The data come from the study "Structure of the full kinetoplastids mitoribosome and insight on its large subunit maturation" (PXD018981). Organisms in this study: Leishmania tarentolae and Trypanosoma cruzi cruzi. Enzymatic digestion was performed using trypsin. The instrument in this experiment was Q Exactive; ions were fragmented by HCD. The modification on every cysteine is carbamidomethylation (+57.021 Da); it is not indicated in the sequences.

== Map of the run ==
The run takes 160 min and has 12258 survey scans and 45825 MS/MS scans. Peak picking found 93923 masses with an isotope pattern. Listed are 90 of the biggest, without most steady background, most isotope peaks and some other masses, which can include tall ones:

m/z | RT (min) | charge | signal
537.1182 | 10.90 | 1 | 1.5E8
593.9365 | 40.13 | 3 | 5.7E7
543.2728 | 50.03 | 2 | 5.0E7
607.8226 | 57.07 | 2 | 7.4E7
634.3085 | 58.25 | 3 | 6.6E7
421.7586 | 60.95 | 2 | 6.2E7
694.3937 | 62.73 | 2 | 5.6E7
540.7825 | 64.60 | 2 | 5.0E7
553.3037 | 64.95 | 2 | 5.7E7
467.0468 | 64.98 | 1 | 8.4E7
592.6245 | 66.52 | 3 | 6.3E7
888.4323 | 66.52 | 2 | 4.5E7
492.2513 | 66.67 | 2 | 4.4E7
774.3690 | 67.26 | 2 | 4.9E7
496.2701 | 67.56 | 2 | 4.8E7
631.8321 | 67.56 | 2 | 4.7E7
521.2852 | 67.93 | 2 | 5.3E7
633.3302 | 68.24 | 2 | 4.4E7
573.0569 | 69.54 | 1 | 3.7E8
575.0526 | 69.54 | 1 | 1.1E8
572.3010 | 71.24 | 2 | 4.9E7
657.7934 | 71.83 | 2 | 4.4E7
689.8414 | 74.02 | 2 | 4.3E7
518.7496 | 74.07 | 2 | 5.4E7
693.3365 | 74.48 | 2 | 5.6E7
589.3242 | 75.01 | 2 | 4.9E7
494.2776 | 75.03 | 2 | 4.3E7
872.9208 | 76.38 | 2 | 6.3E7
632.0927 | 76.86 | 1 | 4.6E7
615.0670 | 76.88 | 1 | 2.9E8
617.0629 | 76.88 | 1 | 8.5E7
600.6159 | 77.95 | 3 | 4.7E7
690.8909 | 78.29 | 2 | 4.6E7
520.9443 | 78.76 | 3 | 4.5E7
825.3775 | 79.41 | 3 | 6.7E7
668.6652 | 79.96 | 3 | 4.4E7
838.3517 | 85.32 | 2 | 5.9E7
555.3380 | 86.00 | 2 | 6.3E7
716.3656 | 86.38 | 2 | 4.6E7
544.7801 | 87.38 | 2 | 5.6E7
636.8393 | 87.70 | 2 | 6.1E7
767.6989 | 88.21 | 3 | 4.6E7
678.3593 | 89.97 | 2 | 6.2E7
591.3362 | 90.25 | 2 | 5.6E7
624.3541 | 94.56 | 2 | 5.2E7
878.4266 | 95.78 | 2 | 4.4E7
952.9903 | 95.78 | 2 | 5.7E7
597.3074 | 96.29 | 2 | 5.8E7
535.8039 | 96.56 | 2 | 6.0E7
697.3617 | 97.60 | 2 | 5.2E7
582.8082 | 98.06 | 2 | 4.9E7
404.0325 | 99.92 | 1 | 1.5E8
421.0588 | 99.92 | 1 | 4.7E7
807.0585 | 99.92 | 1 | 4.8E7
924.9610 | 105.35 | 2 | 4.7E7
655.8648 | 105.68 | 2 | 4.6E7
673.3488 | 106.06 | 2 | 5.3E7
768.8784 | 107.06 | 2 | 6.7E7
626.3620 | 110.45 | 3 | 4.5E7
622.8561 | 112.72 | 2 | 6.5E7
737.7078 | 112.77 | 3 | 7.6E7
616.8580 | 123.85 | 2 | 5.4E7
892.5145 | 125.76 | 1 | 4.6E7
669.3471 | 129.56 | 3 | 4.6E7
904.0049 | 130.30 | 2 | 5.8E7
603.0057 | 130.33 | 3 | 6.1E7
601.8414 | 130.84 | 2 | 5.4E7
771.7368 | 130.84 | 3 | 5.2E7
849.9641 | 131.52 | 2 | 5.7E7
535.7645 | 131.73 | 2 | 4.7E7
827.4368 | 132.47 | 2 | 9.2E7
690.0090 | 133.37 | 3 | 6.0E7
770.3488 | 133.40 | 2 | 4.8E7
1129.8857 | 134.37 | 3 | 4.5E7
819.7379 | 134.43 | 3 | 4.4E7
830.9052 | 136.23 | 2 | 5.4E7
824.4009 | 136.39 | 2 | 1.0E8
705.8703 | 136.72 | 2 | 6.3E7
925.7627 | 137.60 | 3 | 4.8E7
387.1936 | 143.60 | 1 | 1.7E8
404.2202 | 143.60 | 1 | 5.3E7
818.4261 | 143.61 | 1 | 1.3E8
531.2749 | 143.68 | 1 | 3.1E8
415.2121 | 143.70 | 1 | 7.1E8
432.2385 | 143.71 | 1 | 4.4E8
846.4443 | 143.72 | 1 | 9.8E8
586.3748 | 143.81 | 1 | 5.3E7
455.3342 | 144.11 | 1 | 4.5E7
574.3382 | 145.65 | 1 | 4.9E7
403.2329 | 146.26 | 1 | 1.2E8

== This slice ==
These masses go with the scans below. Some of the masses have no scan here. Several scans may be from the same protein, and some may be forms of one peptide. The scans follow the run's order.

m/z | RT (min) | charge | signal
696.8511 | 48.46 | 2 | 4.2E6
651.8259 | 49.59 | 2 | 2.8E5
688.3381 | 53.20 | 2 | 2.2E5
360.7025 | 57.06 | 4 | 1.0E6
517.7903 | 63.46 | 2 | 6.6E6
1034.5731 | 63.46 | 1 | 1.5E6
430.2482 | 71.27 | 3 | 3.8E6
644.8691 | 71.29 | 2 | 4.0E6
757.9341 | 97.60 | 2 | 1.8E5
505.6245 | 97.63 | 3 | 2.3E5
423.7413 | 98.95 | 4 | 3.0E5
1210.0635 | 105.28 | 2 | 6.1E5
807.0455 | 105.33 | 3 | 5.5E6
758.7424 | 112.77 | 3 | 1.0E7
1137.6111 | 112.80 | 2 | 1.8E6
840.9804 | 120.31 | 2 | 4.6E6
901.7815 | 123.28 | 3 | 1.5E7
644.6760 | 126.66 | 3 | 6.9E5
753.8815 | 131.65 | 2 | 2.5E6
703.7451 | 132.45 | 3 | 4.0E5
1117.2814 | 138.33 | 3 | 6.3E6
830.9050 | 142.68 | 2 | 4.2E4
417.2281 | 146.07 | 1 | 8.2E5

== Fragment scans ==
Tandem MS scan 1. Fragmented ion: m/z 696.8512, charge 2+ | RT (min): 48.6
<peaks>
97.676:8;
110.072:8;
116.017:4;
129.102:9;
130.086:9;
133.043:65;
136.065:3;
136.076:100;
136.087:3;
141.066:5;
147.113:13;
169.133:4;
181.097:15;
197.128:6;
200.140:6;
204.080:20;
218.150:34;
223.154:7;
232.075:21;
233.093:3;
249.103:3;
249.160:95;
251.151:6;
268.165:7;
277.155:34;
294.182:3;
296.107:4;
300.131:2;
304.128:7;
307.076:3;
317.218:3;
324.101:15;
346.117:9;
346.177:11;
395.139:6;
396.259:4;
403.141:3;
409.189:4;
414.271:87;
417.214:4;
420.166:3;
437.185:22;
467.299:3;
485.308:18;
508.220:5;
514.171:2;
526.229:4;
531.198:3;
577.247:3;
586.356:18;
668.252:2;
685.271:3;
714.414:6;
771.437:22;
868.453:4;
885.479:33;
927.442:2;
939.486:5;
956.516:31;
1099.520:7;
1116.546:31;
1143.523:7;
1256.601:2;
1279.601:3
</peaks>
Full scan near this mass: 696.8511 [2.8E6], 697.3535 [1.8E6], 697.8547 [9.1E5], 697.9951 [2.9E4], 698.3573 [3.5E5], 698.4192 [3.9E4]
Proposed sequence: IYCANGQTAPVAK (prob. 99%)
Peak assignments:
  136.08 immonium Y
  249.16 a(2)
  414.27 y(4)
  133.04 immonium C(cam)
  277.16 b(2)
  218.15 y(2)
  885.48 y(9)
  1116.55 y(11)
  956.52 y(10)
  771.44 y(8)
  437.19 b(3)
  232.08 internal CA
  204.08 internal CA-CO
  485.31 y(5)
  586.36 y(6)
  324.10 internal YC
  147.11 y(1)
  346.12 internal CAN
  129.10 y(1)-H2O
  130.09 y(1)-NH3
  1099.52 y(11)-NH3
  268.17 internal APV
  714.41 y(7)
  395.14 internal YCA
  197.13 internal PV
  200.14 y(2)-H2O
  939.49 y(10)-NH3
  508.22 b(4)
  169.13 internal PV-CO
  409.19 a(3)
  868.45 y(9)-NH3
  396.26 y(4)-H2O
  296.11 internal YC-CO
  317.22 y(3)
  1279.60 y(12)
  403.14 internal CANG
  300.13 internal NGQ

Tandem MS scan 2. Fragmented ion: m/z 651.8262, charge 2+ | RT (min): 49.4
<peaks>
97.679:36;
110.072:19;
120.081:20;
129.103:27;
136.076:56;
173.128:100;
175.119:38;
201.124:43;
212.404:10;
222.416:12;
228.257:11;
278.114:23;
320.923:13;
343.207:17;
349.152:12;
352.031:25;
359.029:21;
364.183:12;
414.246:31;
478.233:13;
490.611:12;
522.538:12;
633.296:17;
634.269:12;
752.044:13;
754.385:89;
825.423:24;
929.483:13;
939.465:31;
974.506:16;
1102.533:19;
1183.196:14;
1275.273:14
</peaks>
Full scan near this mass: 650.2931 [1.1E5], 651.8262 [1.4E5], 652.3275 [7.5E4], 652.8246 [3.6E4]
Proposed sequence: TVYNAPQDAPAR (prob. 99%)
Peak assignments:
  173.13 a(2)
  754.39 y(7)
  136.08 immonium Y
  201.12 b(2)
  175.12 y(1)
  414.25 y(4)
  939.47 y(9)
  825.42 y(8)
  278.11 internal YN
  1102.53 y(10)
  343.21 y(3)
  478.23 b(4)
  364.18 b(3)
  349.15 internal YNA

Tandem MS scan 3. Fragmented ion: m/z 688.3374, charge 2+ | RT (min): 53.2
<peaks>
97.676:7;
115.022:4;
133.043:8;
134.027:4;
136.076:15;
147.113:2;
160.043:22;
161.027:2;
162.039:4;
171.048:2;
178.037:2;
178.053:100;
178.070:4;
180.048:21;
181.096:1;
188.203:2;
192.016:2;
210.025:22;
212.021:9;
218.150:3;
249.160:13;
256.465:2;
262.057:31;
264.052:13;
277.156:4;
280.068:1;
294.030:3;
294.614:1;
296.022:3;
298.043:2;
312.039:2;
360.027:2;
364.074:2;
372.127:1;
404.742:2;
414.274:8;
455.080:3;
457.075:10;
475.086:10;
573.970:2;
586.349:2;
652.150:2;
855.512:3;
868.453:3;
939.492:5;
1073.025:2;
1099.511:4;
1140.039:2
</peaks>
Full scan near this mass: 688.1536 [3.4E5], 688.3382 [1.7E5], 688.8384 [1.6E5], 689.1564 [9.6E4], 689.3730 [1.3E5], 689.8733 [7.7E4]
Against scan 1, the neutral mass is about 17.03 Da lighter. Recurring here: that scan's b(2), y(1), y(2), y(4) and y(6). Shifted by that mass: scan 1's y(9) to 868.45, y(10) to 939.49, y(11) to 1099.51.
Proposed sequence: IYCAN[Ammonia-loss]GQTAPVAK (prob. 50%); alternatively IYCANGQ[Ammonia-loss]TAPVAK (prob. 20%)
Same sequence; the site is what is uncertain.
Peak assignments under the best match:
  136.08 immonium Y
  249.16 a(2)
  133.04 immonium C(cam)
  414.27 y(4)
  939.49 y(10)
  1099.51 y(11)
  277.16 b(2)
  218.15 y(2)
  868.45 y(9)
  586.35 y(6)
  147.11 y(1)

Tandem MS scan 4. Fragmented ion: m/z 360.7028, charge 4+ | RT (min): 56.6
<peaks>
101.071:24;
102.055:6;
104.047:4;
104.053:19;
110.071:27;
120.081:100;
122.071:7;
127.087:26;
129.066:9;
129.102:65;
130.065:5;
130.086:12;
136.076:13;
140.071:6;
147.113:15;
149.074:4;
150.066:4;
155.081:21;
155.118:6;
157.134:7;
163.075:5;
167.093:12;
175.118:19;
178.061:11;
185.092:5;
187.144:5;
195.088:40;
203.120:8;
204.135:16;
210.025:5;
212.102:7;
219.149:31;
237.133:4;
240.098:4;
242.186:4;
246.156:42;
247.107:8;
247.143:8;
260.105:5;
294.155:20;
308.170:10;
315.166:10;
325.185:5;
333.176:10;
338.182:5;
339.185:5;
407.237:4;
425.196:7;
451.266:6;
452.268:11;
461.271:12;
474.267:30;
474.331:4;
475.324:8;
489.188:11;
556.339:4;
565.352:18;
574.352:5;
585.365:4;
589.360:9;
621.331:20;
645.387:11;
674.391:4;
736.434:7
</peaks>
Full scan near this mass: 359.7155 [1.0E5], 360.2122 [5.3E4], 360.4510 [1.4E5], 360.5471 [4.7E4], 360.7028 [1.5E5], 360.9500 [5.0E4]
Proposed sequence: no reliable match

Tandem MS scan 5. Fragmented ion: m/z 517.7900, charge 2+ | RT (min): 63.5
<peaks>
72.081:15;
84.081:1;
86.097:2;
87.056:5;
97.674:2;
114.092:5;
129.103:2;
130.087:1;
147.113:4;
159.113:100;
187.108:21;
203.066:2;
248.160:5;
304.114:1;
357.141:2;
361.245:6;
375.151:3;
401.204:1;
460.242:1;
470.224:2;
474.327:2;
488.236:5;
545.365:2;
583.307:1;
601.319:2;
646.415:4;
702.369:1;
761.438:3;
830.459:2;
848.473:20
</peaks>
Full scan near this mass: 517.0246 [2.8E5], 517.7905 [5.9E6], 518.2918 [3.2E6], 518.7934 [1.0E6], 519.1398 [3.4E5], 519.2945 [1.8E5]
Proposed sequence: SVSDTALLTK (prob. 99%)
Peak assignments:
  159.11 a(2)
  187.11 b(2)
  848.47 y(8)
  72.08 immonium V
  361.25 y(3)
  248.16 y(2)
  646.42 y(6)
  147.11 y(1)
  375.15 internal SDTA
  761.44 y(7)
  474.33 y(4)
  129.10 y(1)-H2O
  86.10 immonium L/I
  545.37 y(5)
  830.46 y(8)-H2O
  203.07 internal SD
  304.11 internal SDT
  84.08 immonium K-NH3
  130.09 y(1)-NH3
  401.20 internal DTAL

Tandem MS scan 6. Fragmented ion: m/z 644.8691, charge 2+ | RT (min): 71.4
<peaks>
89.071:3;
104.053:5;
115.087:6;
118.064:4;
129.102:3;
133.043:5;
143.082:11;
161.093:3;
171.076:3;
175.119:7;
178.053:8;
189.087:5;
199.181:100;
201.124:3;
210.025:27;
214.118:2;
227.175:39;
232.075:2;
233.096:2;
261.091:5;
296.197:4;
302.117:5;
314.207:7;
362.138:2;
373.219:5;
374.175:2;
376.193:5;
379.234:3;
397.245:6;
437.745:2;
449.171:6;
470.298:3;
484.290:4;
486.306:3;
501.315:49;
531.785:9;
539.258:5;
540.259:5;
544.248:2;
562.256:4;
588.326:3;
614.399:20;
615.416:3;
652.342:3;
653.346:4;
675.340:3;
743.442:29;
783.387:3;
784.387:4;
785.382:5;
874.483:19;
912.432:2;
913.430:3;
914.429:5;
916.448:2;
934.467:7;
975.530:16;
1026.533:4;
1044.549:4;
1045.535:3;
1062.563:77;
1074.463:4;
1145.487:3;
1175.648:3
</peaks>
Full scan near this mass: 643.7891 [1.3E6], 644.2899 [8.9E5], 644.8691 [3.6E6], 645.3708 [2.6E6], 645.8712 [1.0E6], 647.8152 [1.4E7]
Proposed sequence: LISTMEIPTRK (prob. 99%)
Peak assignments:
  199.18 a(2)
  1062.56 y(9)
  501.32 y(4)
  227.18 b(2)
  743.44 y(6)
  614.40 y(5)
  874.48 y(7)
  975.53 y(8)
  531.79 y(9) 2+
  314.21 b(3)
  397.25 b(4)-H2O
  449.17 internal STME
  104.05 immonium M
  189.09 internal ST
  261.09 internal ME
  1044.55 y(9)-H2O
  484.29 y(4)-NH3
  296.20 b(3)-H2O
  129.10 y(1)-H2O
  588.33 y(10) 2+
  675.34 b(6)
  1175.65 y(10)
  171.08 internal ST-H2O
  201.12 internal IS
  1045.54 y(9)-NH3
  161.09 internal ST-CO
  437.75 y(7) 2+
  233.10 internal TM
  374.18 internal MEI
  362.14 internal TME
Probably co-isolated: AAACEMLYGGSR [z=2] - b(2) 143.08, y(1) 175.12, b(3) 214.12, y(4) 376.19, y(5) 539.26, y(6) 652.34, y(7) 783.39

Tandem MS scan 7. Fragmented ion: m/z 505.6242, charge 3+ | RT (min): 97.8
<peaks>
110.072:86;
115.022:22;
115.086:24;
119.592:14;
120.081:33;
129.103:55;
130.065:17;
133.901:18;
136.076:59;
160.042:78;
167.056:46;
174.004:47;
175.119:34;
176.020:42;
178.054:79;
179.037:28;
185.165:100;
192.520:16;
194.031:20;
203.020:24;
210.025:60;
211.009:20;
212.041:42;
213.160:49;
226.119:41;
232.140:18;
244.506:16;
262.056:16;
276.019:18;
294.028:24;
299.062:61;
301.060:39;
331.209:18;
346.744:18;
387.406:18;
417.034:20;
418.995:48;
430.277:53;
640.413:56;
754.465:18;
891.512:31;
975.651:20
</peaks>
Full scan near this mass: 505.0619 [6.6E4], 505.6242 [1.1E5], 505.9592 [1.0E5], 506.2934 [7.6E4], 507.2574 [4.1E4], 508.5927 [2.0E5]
Proposed sequence: IVPQWHNPIVVGR (prob. 99%)
Peak assignments:
  185.17 a(2)
  110.07 immonium H
  640.41 y(6)
  430.28 y(4)
  213.16 b(2)
  175.12 y(1)
  891.51 y(8)
  754.47 y(7)
  232.14 y(2)
  331.21 y(3)

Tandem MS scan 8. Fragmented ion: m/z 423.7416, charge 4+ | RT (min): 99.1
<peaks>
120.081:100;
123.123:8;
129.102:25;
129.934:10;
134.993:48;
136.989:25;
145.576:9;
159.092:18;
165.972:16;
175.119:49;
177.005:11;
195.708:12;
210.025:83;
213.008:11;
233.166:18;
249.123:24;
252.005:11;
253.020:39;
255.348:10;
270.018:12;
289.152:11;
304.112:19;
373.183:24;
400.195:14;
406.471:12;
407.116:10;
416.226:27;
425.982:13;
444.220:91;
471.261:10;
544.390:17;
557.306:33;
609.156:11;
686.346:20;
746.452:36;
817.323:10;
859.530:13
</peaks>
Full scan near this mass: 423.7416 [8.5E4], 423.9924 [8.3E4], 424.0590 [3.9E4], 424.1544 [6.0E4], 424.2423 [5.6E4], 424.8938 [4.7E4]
Proposed sequence: no reliable match

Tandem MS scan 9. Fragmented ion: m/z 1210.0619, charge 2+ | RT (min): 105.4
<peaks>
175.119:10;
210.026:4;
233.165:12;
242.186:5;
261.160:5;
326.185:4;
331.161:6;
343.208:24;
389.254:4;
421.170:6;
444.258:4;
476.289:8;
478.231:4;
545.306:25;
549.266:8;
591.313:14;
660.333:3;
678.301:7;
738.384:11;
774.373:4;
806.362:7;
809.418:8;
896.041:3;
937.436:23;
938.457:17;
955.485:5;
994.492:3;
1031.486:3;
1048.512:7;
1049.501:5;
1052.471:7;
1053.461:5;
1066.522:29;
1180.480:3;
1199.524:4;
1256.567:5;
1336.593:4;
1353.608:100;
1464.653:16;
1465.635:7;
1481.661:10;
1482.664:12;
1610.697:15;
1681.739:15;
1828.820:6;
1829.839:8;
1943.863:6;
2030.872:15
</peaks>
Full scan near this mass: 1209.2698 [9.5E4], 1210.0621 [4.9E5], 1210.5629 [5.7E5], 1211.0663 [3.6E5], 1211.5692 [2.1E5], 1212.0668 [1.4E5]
Proposed sequence: FLKSDFAEQPGFDYNDTTPAR (prob. 99%)
Peak assignments:
  1353.61 y(12)
  1066.52 b(9)
  545.31 y(5)
  343.21 y(3)
  937.44 y(8)
  938.46 b(8)
  2030.87 y(18)
  1610.70 y(14)
  1681.74 y(15)
  591.31 b(5)
  233.17 a(2)
  1482.66 y(13) 13C
  738.38 b(6)
  175.12 y(1)
  1481.66 y(13)
  476.29 b(4)
  809.42 b(7)
  1052.47 y(9)
  1048.51 b(9)-H2O
  331.16 internal KSD
  1828.82 y(16)
  421.17 internal SDFA
  1943.86 y(17)
  1049.50 b(9)-NH3
  1256.57 y(11)
  242.19 internal LK
  261.16 b(2)
  774.37 y(7)
  389.25 b(3)
  326.19 y(3)-NH3
  444.26 y(4)
  1336.59 y(12)-NH3
  1199.52 y(10)
  478.23 internal KSDF
  660.33 y(6)

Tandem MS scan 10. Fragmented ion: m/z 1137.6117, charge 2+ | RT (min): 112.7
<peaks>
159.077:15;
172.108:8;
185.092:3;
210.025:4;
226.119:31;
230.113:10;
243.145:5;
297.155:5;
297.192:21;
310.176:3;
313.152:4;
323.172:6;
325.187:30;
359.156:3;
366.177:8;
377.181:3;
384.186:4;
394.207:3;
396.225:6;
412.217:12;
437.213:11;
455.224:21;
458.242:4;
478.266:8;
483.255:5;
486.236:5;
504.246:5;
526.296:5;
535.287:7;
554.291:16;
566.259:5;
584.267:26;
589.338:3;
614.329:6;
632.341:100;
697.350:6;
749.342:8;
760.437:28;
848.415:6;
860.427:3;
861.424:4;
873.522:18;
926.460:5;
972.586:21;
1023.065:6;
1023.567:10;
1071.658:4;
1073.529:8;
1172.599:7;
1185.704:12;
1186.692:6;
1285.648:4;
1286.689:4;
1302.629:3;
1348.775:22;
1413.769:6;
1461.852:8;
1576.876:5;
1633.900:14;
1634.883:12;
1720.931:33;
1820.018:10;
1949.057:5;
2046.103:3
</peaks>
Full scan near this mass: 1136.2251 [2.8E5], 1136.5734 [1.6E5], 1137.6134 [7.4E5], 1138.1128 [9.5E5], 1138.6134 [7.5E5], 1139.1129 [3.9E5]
Proposed sequence: SAAPGAVSGDIYNVVLKPGPAYK (prob. 99%)
Peak assignments:
  632.34 y(6)
  1720.93 y(16)
  226.12 internal APG
  325.19 internal PGAV
  760.44 y(7)
  1348.78 y(12)
  455.22 b(6)
  972.59 y(9)
  873.52 y(8)
  554.29 b(7)
  159.08 b(2)
  1633.90 y(15)
  412.22 internal PGAVS
  1185.70 y(11)
  437.21 b(6)-H2O
  1023.57 y(20) 2+ 13C
  1820.02 y(17)
  230.11 b(3)
  478.27 y(4)
  1461.85 y(13)
  366.18 b(5)-H2O
  535.29 y(5)
  1023.07 y(20) 2+
  323.17 internal PGPA
  526.30 a(7)
  297.16 internal AAPG
  486.24 internal PGPAY
  926.46 b(11)
  1576.88 y(14)
  1071.66 y(10)
  384.19 b(5)
  1302.63 b(14)
  377.18 internal YNV
  310.18 y(2)
  359.16 internal VSGD

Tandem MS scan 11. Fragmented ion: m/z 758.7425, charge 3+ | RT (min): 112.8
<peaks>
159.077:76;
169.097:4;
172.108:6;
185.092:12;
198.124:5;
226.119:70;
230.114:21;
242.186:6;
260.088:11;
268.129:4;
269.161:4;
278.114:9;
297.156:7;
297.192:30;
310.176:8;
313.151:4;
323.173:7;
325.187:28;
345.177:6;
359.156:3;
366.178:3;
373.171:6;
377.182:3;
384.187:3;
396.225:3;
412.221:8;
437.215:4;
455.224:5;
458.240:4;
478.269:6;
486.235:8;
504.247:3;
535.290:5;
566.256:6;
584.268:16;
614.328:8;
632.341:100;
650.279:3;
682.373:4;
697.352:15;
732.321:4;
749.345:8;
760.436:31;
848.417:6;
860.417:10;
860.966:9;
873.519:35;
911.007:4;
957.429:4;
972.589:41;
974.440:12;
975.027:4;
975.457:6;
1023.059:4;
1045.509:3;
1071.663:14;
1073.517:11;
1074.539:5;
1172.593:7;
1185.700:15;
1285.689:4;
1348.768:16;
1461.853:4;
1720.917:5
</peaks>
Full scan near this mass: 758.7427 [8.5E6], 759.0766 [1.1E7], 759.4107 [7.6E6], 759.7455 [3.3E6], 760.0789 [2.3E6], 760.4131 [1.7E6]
Same neutral mass as scan 10, in a different charge state and at about the same time. The peaks in common include that scan's y(8), y(9), y(10), y(11), y(12), y(13), y(16) and y(20) 2+.
Proposed sequence: SAAPGAVSGDIYNVVLKPGPAYK (prob. 99%)
Peak assignments:
  632.34 y(6)
  159.08 b(2)
  226.12 internal APG
  972.59 y(9)
  873.52 y(8)
  760.44 y(7)
  325.19 internal PGAV
  230.11 b(3)
  1348.77 y(12)
  1185.70 y(11)
  1071.66 y(10)
  260.09 internal SGD
  278.11 internal YN
  860.97 y(16) 2+
  412.22 internal PGAVS
  310.18 y(2)
  486.24 internal PGPAY
  297.16 internal AAPG
  323.17 internal PGPA
  242.19 internal LK
  373.17 internal SGDI
  478.27 y(4)
  535.29 y(5)
  1720.92 y(16)
  455.22 b(6)
  682.37 y(20) 3+
  169.10 internal AP
  437.22 b(6)-H2O
  1461.85 y(13)
  1023.06 y(20) 2+
  384.19 b(5)
  366.18 b(5)-H2O
  359.16 internal VSGD
  377.18 internal YNV

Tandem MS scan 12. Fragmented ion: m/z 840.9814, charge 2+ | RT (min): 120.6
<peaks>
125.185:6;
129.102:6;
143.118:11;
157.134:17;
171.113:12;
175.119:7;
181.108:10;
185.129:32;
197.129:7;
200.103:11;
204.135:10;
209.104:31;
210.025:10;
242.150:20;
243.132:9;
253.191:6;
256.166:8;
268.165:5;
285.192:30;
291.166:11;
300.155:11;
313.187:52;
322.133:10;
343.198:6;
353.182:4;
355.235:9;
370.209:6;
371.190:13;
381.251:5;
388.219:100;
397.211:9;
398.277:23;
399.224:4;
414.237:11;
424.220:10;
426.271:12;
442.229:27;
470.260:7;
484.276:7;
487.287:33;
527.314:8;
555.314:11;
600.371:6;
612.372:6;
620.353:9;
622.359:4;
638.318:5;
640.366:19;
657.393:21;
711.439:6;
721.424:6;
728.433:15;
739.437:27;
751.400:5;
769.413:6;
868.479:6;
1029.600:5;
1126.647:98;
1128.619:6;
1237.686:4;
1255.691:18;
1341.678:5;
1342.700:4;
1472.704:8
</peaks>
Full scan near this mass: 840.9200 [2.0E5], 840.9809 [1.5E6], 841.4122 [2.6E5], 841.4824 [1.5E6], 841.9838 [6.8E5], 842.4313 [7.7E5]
Proposed sequence: IAAGLEPSTLAGIVPSGK (prob. 99%)
Peak assignments:
  388.22 y(4)
  1126.65 y(12)
  313.19 b(4)
  487.29 y(5)
  185.13 b(2)
  285.19 a(4)
  398.28 a(5)
  657.39 y(7)
  242.15 internal AGL
  640.37 y(7)-NH3
  1255.69 y(13)
  157.13 a(2)
  728.43 y(8)
  371.19 y(4)-NH3
  426.27 b(5)
  171.11 internal GL
  555.31 b(6)
  200.10 internal AAG
  291.17 y(3)
  300.16 internal GLE
  143.12 internal GL-CO
  204.14 y(2)
  355.24 internal LAGI
  397.21 internal GLEP
  243.13 internal LE
  256.17 b(3)
  197.13 internal VP
  470.26 y(5)-NH3
  129.10 y(1)-H2O
  370.21 y(4)-H2O
  343.20 internal TLAG
  600.37 y(6)
  1029.60 y(11)
  399.22 internal PSTL
  1237.69 y(13)-H2O

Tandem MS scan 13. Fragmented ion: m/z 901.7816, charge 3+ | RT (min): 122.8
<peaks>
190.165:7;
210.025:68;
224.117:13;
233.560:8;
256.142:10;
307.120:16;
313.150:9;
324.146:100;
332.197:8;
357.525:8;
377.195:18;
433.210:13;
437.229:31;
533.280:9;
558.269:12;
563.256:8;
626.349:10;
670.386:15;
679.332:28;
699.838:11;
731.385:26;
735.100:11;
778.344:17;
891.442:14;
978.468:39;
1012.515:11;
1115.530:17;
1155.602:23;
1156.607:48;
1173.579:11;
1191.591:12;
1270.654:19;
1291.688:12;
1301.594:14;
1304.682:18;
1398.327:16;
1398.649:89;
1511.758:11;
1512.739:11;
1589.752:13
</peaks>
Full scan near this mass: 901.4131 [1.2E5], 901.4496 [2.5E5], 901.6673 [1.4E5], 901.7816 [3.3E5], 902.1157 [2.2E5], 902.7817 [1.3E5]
Proposed sequence: unidentified
Part of the spectrum fits: WHLNQPGSATVLPWHSLNTADMAR [z=3] - b(2) 324.15, y(3) 377.20, b(3) 437.23, b(5) 679.33, y(9) 978.47, y(10) 1115.53, b(11) 1191.59, b(12) 1304.68, y(12) 1398.65

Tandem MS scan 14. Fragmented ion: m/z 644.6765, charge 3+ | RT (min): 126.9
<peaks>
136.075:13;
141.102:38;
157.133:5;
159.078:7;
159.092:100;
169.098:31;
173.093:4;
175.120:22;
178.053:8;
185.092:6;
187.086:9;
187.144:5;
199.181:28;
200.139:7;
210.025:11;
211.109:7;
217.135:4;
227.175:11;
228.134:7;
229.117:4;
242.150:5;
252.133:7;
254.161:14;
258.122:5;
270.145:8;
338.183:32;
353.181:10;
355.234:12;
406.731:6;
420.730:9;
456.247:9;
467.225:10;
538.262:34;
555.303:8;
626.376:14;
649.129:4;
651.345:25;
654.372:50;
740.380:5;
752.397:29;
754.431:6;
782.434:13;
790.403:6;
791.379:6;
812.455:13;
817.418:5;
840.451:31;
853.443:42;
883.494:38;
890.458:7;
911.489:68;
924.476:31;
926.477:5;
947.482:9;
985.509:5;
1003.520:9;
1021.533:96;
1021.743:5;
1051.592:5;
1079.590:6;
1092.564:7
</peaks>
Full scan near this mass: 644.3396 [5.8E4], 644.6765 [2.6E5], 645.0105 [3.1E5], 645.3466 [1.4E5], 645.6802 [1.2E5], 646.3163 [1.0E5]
Proposed sequence: PRPFGVWAPATTLAEYR (prob. 99%)
Peak assignments:
  159.09 immonium W
  1021.53 y(9)
  911.49 b(8)
  654.37 b(6)
  853.44 y(7)
  883.49 a(8)
  141.10 internal AP-CO
  538.26 y(4)
  338.18 y(2)
  840.45 b(7)
  169.10 internal AP
  924.48 y(8)
  752.40 y(6)
  651.35 y(5)
  175.12 y(1)
  254.16 b(2)
  626.38 a(6)
  812.46 a(7)
  136.08 immonium Y
  467.23 y(3)
  1003.52 y(9)-H2O
  456.25 b(8) 2+
  420.73 b(7) 2+
  270.15 internal PAT
  555.30 b(5)
  1092.56 y(10)
  252.13 internal PAT-H2O
  258.12 internal WA
  173.09 internal AT

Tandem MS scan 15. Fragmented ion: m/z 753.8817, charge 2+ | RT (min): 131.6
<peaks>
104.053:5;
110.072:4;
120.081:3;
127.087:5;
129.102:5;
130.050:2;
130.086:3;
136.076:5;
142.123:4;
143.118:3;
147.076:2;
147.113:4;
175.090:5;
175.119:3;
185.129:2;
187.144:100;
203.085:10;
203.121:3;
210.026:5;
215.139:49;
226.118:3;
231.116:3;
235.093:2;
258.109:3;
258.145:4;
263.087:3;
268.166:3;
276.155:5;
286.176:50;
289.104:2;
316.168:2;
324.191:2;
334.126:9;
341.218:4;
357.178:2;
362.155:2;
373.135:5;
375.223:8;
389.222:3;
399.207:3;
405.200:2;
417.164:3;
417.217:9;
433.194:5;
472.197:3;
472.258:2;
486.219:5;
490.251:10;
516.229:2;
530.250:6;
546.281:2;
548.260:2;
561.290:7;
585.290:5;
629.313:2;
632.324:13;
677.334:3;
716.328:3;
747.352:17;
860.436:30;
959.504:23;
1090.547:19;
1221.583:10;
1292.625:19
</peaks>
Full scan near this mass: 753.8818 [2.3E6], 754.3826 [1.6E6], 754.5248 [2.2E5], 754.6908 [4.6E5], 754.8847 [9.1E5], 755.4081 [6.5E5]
Proposed sequence: TIAMMVIDAADVEK (prob. 99%)
Peak assignments:
  187.14 a(2)
  286.18 b(3)
  215.14 b(2)
  860.44 y(8)
  959.50 y(9)
  1292.63 y(12)
  1090.55 y(10)
  747.35 y(7)
  632.32 y(6)
  490.25 y(4)
  1221.58 y(11)
  203.09 internal AM
  417.22 b(4)
  334.13 internal AMM
  375.22 y(3)
  561.29 y(5)
  530.25 b(5)-H2O
  129.10 y(1)-H2O
  373.14 internal DAAD
  104.05 immonium M
  276.16 y(2)
  433.19 internal AMMV
  175.09 internal AM-CO
  258.15 y(2)-H2O
  147.11 y(1)
  263.09 internal MM
  231.12 internal MV
  399.21 b(4)-H2O
  203.12 internal MV-CO
  268.17 b(3)-H2O
  389.22 a(4)
  258.11 internal DAA
  130.09 y(1)-NH3
  185.13 internal IA
  629.31 b(6)-H2O
  316.17 internal IAM
  362.16 internal MMV
  357.18 internal AADV
  548.26 b(5)
  235.09 internal MM-CO

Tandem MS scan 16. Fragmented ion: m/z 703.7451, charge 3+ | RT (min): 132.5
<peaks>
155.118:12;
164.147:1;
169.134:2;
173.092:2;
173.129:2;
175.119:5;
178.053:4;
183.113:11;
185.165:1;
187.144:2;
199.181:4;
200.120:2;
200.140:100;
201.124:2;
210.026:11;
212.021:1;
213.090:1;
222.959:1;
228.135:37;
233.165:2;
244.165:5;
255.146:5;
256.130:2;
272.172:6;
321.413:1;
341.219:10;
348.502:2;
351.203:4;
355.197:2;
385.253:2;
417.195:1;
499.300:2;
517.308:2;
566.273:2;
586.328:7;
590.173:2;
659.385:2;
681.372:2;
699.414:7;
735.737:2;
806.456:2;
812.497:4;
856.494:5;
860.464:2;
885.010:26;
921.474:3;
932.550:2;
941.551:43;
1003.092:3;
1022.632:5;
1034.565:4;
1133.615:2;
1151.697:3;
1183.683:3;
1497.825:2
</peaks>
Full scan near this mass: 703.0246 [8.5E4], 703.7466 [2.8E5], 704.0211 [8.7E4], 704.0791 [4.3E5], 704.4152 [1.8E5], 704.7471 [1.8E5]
Proposed sequence: NILGGTVFREPIIISNIPR (prob. 99%)
Peak assignments:
  200.14 a(2)
  941.55 y(17) 2+
  228.14 b(2)
  885.01 y(16) 2+
  183.11 internal TV-H2O
  341.22 b(3)
  586.33 y(5)
  699.41 y(6)
  272.17 y(2)
  175.12 y(1)
  856.49 y(15) 2+
  1022.63 y(9)
  255.15 y(2)-NH3
  812.50 y(7)
  1151.70 y(10)
  499.30 y(4)
  173.13 internal TV-CO
  932.55 y(17)-H2O 2+
  201.12 internal TV
  385.25 y(3)

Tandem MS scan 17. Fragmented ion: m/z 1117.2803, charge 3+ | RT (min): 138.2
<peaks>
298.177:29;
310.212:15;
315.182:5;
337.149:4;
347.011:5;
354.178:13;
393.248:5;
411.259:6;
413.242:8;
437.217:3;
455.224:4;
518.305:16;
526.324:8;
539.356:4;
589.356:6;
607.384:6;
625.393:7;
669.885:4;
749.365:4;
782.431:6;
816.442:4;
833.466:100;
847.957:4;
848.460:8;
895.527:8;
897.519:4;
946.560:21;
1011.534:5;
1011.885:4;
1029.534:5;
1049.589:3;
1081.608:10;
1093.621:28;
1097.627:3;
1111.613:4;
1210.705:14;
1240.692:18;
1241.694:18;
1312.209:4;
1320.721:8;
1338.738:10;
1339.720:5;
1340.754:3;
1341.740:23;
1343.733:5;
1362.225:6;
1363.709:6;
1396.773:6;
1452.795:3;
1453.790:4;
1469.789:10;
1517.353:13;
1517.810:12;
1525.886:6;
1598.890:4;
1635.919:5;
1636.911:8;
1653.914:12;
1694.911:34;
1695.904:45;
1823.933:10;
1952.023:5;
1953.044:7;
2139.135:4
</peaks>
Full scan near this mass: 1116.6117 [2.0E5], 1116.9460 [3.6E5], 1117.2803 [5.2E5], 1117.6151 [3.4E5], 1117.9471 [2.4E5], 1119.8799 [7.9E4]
Proposed sequence: not identified
Part of the spectrum fits: TTLPLVTKENIWKEPQQTFFLPFAPFVR [z=3] - b(4) 413.24, y(4) 518.31, b(5) 526.32, b(6) 625.39, y(7) 833.47, y(9) 1093.62, b(10) 1097.63, b(11) 1210.71, y(10) 1240.69, y(11) 1341.74, y(12) 1469.79, b(14) 1653.91, y(14) 1694.91

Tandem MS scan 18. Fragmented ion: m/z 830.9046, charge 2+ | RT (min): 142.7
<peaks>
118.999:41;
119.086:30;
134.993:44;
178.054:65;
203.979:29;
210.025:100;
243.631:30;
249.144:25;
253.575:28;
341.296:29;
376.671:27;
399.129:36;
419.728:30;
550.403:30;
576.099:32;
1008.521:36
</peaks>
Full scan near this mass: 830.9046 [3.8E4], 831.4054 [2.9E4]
Proposed sequence: VYDFQGSYLIGQDR (prob. 55%)
Peak assignments:
  1008.52 y(9)

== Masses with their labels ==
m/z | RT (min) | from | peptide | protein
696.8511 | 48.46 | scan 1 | IYCANGQTAPVAK | Dihydrolipoamide acetyltransferaselike protein (A0A640KEZ3)
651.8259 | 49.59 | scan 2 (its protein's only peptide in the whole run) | TVYNAPQDAPAR | Uncharacterized protein (A0A640K7P3) (rests on one peptide)
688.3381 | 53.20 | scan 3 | IYCAN[Ammonia-loss]GQTAPVAK (uncertain) | Dihydrolipoamide acetyltransferaselike protein (A0A640KEZ3), if the peptide is right
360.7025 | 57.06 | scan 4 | unknown | -
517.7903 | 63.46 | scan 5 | SVSDTALLTK | Dihydrolipoamide acetyltransferaselike protein (A0A640KEZ3)
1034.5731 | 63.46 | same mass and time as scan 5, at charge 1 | SVSDTALLTK | Dihydrolipoamide acetyltransferaselike protein (A0A640KEZ3)
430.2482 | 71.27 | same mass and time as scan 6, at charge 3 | LISTMEIPTRK | Dihydrolipoamide acetyltransferaselike protein (A0A640KEZ3)
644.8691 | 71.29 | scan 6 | LISTMEIPTRK | Dihydrolipoamide acetyltransferaselike protein (A0A640KEZ3)
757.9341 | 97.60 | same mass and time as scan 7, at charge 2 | IVPQWHNPIVVGR | Isocitrate dehydrogenase [NADP] (A0A640KBE6)
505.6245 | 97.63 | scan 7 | IVPQWHNPIVVGR | Isocitrate dehydrogenase [NADP] (A0A640KBE6)
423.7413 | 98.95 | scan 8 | unknown | -
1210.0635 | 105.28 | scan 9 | FLKSDFAEQPGFDYNDTTPAR | Dihydrolipoamide acetyltransferaselike protein (A0A640KEZ3)
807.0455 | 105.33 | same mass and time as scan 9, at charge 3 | FLKSDFAEQPGFDYNDTTPAR | Dihydrolipoamide acetyltransferaselike protein (A0A640KEZ3)
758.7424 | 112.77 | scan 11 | SAAPGAVSGDIYNVVLKPGPAYK | Dihydrolipoamide acetyltransferaselike protein (A0A640KEZ3)
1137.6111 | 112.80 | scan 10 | SAAPGAVSGDIYNVVLKPGPAYK | Dihydrolipoamide acetyltransferaselike protein (A0A640KEZ3)
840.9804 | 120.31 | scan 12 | IAAGLEPSTLAGIVPSGK | Dihydrolipoamide acetyltransferaselike protein (A0A640KEZ3)
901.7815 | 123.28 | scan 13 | unknown | -
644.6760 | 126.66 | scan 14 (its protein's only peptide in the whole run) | PRPFGVWAPATTLAEYR | Cytochrome c oxidase VII, putative (A0A640KP32) (rests on one peptide)
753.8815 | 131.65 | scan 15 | TIAMMVIDAADVEK | Dihydrolipoamide acetyltransferaselike protein (A0A640KEZ3)
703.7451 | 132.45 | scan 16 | NILGGTVFREPIIISNIPR | Isocitrate dehydrogenase [NADP] (A0A640KBE6)
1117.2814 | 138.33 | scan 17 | unknown | -
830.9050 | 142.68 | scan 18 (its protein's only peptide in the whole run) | VYDFQGSYLIGQDR (uncertain) | Uncharacterized protein (A0A640KJ36), if the peptide is right (rests on one peptide)
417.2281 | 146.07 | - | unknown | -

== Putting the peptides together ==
- Scans 1, 5, 6, 9, 10, 11, 12 and 15: 7 peptides of Dihydrolipoamide acetyltransferaselike protein (LtaPh_2105601, A0A640KEZ3). These scans cover residues 70-82, 209-222, 285-302, 306-326 and 348-391 of its 397 residues. Scan 3 may belong here too.
- Scans 7 and 16: 2 peptides of Isocitrate dehydrogenase [NADP] (LtaPh_1002800, A0A640KBE6). These scans cover residues 127-158 of its 435 residues.